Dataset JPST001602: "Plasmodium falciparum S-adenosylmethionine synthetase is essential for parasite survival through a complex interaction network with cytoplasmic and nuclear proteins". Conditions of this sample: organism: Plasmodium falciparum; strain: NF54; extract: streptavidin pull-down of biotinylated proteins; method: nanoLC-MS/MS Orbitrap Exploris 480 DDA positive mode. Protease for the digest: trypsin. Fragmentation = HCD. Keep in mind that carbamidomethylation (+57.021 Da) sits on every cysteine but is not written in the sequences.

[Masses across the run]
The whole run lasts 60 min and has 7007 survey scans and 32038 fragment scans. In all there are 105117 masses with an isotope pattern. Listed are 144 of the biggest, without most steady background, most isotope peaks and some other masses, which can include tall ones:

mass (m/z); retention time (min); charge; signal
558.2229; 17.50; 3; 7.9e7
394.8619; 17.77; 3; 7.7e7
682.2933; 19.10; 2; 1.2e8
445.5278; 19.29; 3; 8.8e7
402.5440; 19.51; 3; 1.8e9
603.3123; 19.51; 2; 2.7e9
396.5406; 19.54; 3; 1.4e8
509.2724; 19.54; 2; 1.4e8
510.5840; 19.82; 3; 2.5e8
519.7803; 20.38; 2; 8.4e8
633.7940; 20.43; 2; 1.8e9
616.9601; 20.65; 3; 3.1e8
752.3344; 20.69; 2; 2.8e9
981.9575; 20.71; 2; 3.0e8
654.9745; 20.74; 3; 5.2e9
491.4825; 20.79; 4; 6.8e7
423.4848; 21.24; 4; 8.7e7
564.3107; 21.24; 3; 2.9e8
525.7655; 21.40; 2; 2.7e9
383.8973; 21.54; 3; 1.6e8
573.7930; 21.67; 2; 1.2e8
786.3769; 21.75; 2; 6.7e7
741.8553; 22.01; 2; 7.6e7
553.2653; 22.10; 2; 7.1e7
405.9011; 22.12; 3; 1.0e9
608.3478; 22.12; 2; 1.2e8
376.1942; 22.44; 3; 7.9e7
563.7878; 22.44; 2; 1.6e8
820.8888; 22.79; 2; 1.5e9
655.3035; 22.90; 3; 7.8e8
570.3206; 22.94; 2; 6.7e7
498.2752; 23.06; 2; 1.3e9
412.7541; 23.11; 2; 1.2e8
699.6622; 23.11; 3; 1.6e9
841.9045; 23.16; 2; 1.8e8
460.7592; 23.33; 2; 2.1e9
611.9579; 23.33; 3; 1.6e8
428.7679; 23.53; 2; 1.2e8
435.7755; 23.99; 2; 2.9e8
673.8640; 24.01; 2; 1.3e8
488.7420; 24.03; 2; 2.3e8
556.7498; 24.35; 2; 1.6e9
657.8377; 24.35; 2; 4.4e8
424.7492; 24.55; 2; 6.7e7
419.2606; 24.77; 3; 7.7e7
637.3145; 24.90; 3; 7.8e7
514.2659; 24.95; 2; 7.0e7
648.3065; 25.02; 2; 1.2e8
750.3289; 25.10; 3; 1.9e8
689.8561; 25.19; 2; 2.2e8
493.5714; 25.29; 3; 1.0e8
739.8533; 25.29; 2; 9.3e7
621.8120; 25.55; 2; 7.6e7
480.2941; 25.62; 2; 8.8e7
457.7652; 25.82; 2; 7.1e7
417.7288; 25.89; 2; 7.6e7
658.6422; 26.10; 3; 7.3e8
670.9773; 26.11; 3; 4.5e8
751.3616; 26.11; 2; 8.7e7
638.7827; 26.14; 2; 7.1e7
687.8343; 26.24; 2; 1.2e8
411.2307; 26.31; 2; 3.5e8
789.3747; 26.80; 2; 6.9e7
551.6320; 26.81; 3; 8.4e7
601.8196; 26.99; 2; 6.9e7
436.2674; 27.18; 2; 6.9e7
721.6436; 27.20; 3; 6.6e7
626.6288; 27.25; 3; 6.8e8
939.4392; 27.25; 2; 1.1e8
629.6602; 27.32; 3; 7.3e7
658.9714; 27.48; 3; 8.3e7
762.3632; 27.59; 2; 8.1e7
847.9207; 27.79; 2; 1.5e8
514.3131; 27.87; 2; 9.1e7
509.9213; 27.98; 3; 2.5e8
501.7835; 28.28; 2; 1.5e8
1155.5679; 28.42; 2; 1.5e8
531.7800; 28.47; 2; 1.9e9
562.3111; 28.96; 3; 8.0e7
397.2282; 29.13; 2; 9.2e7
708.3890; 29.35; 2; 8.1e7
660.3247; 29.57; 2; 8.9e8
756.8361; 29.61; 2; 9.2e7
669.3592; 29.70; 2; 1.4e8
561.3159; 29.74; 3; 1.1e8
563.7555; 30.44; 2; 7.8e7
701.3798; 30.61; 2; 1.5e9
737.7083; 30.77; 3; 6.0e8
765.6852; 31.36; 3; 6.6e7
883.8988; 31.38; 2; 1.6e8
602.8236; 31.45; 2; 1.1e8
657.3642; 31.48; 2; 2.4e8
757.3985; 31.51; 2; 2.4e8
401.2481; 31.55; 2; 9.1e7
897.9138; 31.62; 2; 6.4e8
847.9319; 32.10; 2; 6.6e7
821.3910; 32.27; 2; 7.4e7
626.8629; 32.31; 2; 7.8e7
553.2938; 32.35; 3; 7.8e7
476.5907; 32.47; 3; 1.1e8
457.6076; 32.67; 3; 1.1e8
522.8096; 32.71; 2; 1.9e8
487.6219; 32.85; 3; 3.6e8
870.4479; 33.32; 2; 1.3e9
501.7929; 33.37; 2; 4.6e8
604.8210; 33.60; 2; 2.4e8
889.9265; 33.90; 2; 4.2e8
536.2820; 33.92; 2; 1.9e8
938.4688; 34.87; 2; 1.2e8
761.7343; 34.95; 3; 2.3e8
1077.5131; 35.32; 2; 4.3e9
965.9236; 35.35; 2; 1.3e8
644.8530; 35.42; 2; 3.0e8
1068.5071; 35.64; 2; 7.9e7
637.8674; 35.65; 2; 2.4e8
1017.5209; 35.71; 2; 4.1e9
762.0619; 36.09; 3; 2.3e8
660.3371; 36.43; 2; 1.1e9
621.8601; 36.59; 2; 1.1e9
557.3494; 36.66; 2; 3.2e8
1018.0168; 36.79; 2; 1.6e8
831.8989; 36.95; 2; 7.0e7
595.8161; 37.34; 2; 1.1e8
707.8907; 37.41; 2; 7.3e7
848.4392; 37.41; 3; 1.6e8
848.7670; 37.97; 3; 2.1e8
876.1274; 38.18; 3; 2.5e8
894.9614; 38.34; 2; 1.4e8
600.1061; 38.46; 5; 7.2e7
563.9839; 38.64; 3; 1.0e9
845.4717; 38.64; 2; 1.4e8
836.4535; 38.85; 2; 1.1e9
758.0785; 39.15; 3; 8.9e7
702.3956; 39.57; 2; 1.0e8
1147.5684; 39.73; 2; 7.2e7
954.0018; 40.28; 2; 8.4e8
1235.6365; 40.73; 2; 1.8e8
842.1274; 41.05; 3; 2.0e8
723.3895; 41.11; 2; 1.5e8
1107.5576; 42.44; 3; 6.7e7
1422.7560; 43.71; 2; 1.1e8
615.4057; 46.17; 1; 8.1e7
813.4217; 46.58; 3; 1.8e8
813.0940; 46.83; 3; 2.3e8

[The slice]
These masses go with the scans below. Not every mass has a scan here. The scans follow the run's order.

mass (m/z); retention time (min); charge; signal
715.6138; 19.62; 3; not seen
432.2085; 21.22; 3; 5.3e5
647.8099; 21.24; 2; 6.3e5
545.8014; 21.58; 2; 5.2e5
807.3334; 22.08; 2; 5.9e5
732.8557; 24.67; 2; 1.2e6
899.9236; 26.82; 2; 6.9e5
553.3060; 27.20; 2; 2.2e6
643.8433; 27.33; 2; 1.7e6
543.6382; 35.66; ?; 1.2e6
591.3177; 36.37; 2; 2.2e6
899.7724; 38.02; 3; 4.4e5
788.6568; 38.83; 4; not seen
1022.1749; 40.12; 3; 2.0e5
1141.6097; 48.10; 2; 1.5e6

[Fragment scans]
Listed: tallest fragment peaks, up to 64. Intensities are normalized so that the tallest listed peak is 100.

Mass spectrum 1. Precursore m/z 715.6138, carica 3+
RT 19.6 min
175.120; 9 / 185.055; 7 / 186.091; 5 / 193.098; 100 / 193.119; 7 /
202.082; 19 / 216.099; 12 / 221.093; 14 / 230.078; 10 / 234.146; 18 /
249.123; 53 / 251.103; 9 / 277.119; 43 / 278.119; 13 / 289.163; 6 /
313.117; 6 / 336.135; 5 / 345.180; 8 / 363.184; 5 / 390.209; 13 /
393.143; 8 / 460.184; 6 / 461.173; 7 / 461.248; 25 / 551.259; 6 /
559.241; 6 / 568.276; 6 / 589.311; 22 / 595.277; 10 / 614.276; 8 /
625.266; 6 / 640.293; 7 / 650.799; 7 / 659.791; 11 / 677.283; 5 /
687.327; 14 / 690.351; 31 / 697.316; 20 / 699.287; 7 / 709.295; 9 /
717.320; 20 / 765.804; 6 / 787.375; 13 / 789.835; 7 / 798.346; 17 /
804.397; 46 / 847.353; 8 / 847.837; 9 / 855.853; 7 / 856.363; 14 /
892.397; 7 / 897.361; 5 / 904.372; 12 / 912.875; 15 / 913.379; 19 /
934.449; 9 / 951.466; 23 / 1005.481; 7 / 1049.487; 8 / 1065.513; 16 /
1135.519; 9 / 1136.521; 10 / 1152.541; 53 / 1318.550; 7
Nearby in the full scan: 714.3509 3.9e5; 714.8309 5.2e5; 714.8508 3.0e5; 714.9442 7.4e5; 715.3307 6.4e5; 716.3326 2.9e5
Explained peaks: none
Possible sequences: unidentified
Part of the spectrum fits: FESNFNTQATNR, charge 2, m/z 714.83; its peaks: 175.12 y1 | 277.12 b2 | 289.16 y2 | 390.21 y3 | 461.25 y4 | 625.27 b5 | 690.35 y6 | 804.40 y7 | 951.47 y8 | 1065.51 y9 | 1152.54 y10

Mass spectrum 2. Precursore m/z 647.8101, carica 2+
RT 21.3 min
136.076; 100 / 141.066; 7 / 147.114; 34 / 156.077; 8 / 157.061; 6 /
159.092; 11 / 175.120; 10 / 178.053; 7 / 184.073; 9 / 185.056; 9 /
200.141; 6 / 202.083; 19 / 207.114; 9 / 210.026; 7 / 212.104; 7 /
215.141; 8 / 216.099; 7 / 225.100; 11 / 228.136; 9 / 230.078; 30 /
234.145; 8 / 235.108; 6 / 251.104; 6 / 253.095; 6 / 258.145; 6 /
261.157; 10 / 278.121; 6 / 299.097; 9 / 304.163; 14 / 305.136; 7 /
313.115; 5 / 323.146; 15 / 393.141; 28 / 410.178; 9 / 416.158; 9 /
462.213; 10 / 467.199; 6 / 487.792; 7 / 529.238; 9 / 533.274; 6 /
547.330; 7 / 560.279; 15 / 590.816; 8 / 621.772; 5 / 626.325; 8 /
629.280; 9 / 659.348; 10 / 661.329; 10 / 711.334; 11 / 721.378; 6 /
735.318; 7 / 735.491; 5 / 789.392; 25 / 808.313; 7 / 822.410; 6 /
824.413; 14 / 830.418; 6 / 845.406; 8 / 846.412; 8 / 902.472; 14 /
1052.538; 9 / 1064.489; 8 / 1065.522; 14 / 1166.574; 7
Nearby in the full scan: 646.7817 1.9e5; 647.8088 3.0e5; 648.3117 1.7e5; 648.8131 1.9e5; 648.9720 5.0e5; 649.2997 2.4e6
Explained peaks: 147.11 y1 | 261.16 y2 | 626.33 y5 | 789.39 y6 | 902.47 y7 | 533.27 y8++ | 230.08 b2 | 393.14 b3 | 202.08 a2 | 416.16 int YDH | 529.24 int LYDH | 136.08 imm. Y
Possible sequences:
- NDYLYDHINK, 99%

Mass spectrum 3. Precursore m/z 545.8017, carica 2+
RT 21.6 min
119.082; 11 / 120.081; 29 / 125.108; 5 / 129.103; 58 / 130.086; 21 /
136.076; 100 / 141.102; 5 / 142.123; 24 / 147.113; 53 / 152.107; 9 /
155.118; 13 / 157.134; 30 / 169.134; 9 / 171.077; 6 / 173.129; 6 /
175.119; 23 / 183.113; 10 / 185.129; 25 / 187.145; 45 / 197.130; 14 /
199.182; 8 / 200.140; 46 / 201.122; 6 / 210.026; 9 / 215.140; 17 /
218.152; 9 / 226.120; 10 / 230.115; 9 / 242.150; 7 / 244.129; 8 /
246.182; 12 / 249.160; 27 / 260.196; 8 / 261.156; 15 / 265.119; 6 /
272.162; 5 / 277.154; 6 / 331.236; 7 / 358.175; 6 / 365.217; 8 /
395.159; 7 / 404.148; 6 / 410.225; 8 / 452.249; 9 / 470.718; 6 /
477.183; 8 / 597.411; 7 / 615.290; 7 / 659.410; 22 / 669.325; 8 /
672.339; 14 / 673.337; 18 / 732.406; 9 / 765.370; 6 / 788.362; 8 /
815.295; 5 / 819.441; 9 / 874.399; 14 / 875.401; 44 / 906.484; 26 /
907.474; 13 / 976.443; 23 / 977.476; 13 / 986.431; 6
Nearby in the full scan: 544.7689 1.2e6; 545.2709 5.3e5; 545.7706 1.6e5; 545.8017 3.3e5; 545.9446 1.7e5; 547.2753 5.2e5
Explained peaks: 147.11 y1 | 260.20 y2 | 331.24 y3 | 659.41 y7 | 819.44 y8 | 410.23 y8++ | 906.48 y9 | 185.13 b2 | 272.16 b3 | 129.10 y1-H2O | 130.09 y1-NH3 | 157.13 a2 | 230.12 int SAA | 242.15 int AAV
Possible sequences:
- LASCSAAVALK, 99%
Another precursor seems to contribute: LTSDGYSFAK, charge 2, m/z 544.77; its peaks: 215.14 b2 | 218.15 y2 | 365.22 y3 | 452.25 y4 | 672.34 y6 | 874.40 y8

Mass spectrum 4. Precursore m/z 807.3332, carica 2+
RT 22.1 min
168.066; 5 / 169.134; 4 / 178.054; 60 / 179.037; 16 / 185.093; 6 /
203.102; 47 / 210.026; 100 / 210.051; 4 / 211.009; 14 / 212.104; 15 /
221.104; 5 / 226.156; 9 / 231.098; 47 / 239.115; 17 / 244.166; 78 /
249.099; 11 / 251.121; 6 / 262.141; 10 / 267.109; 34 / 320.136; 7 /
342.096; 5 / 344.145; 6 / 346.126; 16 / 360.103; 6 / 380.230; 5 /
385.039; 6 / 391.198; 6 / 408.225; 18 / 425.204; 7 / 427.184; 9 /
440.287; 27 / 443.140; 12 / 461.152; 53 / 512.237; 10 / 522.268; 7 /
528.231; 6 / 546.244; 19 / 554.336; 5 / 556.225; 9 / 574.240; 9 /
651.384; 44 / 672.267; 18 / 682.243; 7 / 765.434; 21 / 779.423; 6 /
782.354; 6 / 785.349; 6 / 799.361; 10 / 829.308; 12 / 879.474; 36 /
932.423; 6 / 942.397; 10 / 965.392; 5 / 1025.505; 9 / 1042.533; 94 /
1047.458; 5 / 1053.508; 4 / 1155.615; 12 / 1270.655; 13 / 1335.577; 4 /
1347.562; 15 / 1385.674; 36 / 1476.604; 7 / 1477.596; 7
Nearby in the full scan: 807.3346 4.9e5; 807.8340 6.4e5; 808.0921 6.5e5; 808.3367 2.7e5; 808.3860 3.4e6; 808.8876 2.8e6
Explained peaks: 262.14 y2 | 425.20 y3 | 512.24 y4 | 672.27 y5 | 785.35 y6 | 932.42 y7 | 1047.46 y8 | 1347.56 y11 | 1476.60 y12 | 267.11 b2 | 682.24 b6 | 829.31 b7 | 942.40 b8 | 249.10 b2-H2O | 320.14 b3-H2O | 239.12 a2 | 1477.60 y12 13C
Possible sequences:
- HEANDDFICSYDK, 99%

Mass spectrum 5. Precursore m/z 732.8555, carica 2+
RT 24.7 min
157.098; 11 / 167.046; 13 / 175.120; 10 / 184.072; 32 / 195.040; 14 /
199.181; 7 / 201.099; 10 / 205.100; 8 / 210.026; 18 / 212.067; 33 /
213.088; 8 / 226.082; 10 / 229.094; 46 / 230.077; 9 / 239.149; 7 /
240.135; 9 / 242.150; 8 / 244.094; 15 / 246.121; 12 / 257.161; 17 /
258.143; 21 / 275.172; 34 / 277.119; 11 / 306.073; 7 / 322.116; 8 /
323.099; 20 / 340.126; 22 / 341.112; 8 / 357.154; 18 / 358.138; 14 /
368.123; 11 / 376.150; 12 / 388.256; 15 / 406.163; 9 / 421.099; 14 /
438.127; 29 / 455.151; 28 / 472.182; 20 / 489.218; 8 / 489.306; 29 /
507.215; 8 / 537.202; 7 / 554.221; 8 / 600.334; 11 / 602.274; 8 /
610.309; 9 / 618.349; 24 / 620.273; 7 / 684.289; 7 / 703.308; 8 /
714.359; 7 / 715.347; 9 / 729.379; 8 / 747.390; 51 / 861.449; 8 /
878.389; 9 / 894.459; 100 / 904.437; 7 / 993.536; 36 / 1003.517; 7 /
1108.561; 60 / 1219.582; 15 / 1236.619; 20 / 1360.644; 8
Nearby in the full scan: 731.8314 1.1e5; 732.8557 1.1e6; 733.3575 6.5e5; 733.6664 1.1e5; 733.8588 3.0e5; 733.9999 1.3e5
Explained peaks: 275.17 y2 | 388.26 y3 | 489.31 y4 | 618.35 y5 | 747.39 y6 | 894.46 y7 | 993.54 y8 | 1108.56 y9 | 1236.62 y10 | 229.09 b2 | 357.15 b3 | 472.18 b4 | 257.16 y2-H2O | 258.14 y2-NH3 | 600.33 y5-H2O | 729.38 y6-H2O | 1219.58 y10-NH3 | 212.07 b2-NH3 | 340.13 b3-NH3 | 455.15 b4-NH3 | 554.22 b5-NH3 | 201.10 a2 | 242.15 int IQ | 244.09 int QD | 277.12 int FE | 358.14 int NQD | 406.16 int FEE | 507.22 int FEET
Possible sequences:
- NNQDVFEETIQK, 99%

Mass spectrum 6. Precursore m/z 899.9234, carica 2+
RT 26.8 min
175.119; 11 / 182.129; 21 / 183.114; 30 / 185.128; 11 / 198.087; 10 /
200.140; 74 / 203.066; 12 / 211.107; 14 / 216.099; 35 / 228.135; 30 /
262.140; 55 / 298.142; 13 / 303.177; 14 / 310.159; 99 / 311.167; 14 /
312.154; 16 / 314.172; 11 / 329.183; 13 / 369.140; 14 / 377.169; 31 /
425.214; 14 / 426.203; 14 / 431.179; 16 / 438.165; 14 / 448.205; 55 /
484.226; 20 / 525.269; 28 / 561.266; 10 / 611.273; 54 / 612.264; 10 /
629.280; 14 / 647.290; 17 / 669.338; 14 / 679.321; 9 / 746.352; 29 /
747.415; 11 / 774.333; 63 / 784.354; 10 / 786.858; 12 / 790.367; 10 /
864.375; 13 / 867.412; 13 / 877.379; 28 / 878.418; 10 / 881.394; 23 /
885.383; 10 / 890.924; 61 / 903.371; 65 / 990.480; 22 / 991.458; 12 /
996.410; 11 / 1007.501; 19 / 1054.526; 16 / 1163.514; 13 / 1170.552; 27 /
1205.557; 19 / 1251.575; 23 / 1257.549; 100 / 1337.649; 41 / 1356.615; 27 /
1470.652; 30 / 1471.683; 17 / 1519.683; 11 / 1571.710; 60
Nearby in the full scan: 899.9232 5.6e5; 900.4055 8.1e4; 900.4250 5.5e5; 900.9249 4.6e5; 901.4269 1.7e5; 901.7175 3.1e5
Explained peaks: 262.14 y2 | 377.17 y3 | 448.21 y4 | 611.27 y5 | 774.33 y6 | 903.37 y7 | 1257.55 y8 | 629.28 y8++ | 1356.62 y9 | 1470.65 y10 | 1571.71 y11 | 228.14 b2 | 329.18 b3 | 431.18 y4-NH3 | 211.11 b2-NH3 | 312.15 b3-NH3 | 425.21 b4-H2O | 426.20 b4-NH3 | 525.27 b5-NH3 | 1007.50 b7-H2O | 1170.55 b8-H2O | 1519.68 b11-H2O | 200.14 a2 | 890.92 parent-H2O++ | 198.09 int TN-H2O | 216.10 int TN | 484.23 int K[+226.0776]E | 647.29 int K[+226.0776]EY | 669.34 int TNVK[+226.0776] | 746.35 int VK[+226.0776]EY
Possible sequences:
- QVTNVK[+226.0776]EYYADDK, 90%

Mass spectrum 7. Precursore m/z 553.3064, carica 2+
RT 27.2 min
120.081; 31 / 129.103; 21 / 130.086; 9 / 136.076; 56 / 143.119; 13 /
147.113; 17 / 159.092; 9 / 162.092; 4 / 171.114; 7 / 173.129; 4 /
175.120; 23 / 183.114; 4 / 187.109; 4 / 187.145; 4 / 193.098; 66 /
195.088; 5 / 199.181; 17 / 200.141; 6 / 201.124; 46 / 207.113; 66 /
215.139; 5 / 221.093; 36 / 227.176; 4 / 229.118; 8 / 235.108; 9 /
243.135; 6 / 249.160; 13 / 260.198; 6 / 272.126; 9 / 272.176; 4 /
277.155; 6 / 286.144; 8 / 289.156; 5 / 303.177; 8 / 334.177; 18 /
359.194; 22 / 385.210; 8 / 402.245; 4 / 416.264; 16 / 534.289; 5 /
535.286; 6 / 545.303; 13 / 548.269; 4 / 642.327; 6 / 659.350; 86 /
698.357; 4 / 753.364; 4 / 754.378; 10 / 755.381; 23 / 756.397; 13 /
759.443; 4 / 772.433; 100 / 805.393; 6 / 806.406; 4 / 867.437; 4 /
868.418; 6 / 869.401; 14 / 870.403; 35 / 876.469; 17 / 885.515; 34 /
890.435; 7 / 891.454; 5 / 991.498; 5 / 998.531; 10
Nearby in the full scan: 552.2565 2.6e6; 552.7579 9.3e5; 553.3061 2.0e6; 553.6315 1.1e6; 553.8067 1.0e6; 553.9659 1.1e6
Explained peaks: 175.12 y1 | 303.18 y2 | 416.26 y3 | 545.30 y4 | 659.35 y5 | 772.43 y6 | 885.52 y7 | 221.09 b2 | 334.18 b3 | 642.33 y5-NH3 | 193.10 a2 | 199.18 int II-CO | 215.14 int EL-CO | 227.18 int II | 243.14 int EL | 249.16 int YI-CO | 277.16 int YI | 136.08 imm. Y
Possible sequences:
- GYIINELQR, 99%

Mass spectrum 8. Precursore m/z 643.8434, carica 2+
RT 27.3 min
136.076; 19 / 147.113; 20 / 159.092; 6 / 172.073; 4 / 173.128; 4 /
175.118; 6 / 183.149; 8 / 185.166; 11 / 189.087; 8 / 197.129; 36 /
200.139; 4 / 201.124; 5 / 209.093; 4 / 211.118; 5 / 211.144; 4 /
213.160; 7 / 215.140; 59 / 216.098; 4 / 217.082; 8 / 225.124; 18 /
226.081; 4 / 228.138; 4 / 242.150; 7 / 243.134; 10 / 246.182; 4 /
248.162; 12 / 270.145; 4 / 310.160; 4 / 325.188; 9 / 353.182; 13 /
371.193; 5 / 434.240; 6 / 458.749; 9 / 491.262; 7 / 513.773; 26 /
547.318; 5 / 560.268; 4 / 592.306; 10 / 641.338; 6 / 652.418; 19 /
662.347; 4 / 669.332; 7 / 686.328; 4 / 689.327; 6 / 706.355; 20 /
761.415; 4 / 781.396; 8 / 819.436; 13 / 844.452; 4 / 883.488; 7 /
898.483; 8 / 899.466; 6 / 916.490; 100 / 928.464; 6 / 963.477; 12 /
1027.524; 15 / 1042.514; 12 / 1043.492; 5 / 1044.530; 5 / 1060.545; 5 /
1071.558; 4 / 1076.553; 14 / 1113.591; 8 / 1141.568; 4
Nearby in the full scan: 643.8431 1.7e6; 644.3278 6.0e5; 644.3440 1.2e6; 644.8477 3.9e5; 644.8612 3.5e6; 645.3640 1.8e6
Explained peaks: 147.11 y1 | 248.16 y2 | 434.24 y3 | 491.26 y4 | 592.31 y5 | 706.36 y6 | 819.44 y7 | 916.49 y8 | 458.75 y8++ | 243.13 b2 | 371.19 b3 | 689.33 y6-NH3 | 898.48 y8-H2O | 899.47 y8-NH3 | 1027.52 y9-NH3 | 513.77 y9-H2O++ | 225.12 b2-H2O | 353.18 b3-H2O | 215.14 a2 | 183.15 int PL-CO | 211.14 int PL | 216.10 int NT | 242.15 int IQ | 325.19 int PLN | 669.33 int PLNTGW | 159.09 imm. W
Possible sequences:
- EIQPLNTGWTK, 99%

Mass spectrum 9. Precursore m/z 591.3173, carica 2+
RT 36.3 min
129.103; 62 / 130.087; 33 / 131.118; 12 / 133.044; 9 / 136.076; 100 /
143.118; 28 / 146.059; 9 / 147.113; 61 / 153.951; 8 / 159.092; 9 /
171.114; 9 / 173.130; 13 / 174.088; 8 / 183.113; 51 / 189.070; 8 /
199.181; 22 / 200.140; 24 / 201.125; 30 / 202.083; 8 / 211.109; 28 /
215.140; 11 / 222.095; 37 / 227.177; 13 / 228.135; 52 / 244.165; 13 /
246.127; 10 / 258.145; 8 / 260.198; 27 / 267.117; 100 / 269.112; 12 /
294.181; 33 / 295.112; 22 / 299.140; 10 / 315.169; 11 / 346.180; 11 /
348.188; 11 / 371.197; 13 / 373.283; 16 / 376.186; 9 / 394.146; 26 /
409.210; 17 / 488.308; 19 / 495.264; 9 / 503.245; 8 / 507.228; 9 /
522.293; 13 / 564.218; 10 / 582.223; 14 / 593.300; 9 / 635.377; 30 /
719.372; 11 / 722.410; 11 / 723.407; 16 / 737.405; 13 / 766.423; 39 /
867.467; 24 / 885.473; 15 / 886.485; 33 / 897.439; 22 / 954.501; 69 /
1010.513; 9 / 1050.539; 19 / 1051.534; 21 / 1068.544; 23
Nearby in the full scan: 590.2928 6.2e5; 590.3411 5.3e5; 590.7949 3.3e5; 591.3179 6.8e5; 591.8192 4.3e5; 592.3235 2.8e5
Explained peaks: 147.11 y1 | 260.20 y2 | 373.28 y3 | 488.31 y4 | 635.38 y5 | 766.42 y6 | 867.47 y7 | 954.50 y8 | 1068.54 y9 | 228.14 b2 | 315.17 b3 | 129.10 y1-H2O | 130.09 y1-NH3 | 1050.54 y9-H2O | 211.11 b2-NH3 | 200.14 a2 | 376.19 int FDI | 394.15 int MFD | 507.23 int MFDI | 1051.53 y9-H2O 13C
Possible sequences:
- LNSTMFDILK, 99%
Another precursor seems to contribute: MYYSILDFK, charge 2, m/z 590.29; its peaks: 294.18 y2 | 295.11 b2 | 409.21 y3 | 522.29 y4 | 722.41 y6 | 885.47 y7

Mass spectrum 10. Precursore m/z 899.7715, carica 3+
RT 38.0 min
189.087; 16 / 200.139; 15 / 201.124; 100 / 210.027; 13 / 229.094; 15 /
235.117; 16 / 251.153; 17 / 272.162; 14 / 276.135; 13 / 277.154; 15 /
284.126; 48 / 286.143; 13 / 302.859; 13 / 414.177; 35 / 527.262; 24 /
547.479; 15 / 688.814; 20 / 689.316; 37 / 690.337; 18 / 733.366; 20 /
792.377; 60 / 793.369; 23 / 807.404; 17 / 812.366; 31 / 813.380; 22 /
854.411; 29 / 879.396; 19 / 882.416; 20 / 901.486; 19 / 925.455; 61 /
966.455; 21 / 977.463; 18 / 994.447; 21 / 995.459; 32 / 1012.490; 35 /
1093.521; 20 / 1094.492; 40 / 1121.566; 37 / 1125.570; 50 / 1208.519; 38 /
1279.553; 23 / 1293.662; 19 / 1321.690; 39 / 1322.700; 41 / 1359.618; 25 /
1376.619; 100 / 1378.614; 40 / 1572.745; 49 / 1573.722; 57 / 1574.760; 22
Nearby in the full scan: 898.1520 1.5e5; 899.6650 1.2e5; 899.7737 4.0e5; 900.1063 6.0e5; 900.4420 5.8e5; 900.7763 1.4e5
Explained peaks: 792.38 y6 | 879.40 y7 | 1208.52 y10 | 1279.55 y11 | 1376.62 y12 | 688.81 y12++ | 1572.75 y14 | 201.12 b2 | 272.16 b3 | 1012.49 b9 | 1125.57 b10 | 1321.69 b12 | 995.46 b9-NH3 | 284.13 int PAD | 286.14 int ADV | 414.18 int EFH | 527.26 int EFHL | 1322.70 b12 13C
Possible sequences:
- SIANNVEFHLPVPADVDSPHFQTY, 90%

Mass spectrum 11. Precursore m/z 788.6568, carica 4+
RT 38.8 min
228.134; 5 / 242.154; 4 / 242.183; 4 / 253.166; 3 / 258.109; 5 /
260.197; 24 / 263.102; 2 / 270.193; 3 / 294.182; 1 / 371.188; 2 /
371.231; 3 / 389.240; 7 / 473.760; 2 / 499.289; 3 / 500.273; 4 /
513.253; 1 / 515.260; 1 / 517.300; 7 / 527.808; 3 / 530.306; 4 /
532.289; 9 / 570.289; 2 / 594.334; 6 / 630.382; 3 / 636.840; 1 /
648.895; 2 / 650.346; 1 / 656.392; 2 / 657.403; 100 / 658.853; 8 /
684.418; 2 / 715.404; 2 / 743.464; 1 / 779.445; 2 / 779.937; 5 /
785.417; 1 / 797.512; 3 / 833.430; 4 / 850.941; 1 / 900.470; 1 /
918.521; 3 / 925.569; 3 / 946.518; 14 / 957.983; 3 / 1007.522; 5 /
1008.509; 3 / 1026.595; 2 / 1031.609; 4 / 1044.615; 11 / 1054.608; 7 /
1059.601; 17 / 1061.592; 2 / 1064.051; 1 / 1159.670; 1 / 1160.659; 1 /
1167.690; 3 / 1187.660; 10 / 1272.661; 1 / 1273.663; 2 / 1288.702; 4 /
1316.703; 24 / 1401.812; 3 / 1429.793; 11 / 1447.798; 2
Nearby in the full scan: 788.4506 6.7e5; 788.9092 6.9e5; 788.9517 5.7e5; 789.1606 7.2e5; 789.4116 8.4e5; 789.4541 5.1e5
Explained peaks: 294.18 y2 | 1272.66 y10 | 636.84 y10++ | 850.94 y14++ | 900.47 y15++ | 957.98 y16++ | 1007.52 y17++ | 1064.05 y18++ | 228.13 b2 | 570.29 b5 | 1273.66 y10 13C
Possible sequences:
- ININDLNNNIVDVNNSIHNIEKEDIFK, 90%

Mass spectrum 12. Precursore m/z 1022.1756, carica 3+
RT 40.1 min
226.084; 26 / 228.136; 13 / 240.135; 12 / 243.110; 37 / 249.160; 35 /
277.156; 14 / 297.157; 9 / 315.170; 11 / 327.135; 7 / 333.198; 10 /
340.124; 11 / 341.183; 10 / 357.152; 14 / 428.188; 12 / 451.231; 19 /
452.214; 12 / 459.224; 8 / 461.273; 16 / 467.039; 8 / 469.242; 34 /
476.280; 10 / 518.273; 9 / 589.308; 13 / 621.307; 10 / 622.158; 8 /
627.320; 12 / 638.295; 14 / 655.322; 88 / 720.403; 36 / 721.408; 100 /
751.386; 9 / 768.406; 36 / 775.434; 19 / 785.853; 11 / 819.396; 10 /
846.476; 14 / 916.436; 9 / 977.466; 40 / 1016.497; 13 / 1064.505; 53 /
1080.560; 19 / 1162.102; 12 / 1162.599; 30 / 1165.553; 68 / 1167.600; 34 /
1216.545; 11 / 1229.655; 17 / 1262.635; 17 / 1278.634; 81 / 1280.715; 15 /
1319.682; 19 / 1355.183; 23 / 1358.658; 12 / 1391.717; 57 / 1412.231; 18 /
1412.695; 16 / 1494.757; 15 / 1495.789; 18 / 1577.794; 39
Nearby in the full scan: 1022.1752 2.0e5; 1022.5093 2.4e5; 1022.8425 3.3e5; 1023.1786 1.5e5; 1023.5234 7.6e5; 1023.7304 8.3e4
Explained peaks: 461.27 y4 | 775.43 y7 | 846.48 y8 | 1080.56 y10 | 1167.60 y11 | 1494.76 y14 | 1162.10 y21++ | 243.11 b2 | 357.15 b3 | 428.19 b4 | 785.85 b14++ | 226.08 b2-NH3 | 340.12 b3-NH3 | 1216.55 b11-NH3 | 1016.50 parent-NH3+++ | 1162.60 y21++ 13C
Possible sequences:
- NQNANSIFQESSHIDVLSSFASNINSIK, 90%

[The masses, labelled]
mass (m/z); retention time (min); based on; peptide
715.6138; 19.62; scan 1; not assigned
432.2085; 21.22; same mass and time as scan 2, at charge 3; NDYLYDHINK
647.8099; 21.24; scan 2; NDYLYDHINK
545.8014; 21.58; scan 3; LASCSAAVALK
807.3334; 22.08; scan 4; HEANDDFICSYDK
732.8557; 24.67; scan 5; NNQDVFEETIQK
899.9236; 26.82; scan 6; QVTNVK[+226.0776]EYYADDK
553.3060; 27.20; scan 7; GYIINELQR
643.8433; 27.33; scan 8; EIQPLNTGWTK
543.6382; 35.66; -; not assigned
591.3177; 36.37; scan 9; LNSTMFDILK
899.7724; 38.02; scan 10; SIANNVEFHLPVPADVDSPHFQTY
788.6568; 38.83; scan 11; ININDLNNNIVDVNNSIHNIEKEDIFK
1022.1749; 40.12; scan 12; NQNANSIFQESSHIDVLSSFASNINSIK
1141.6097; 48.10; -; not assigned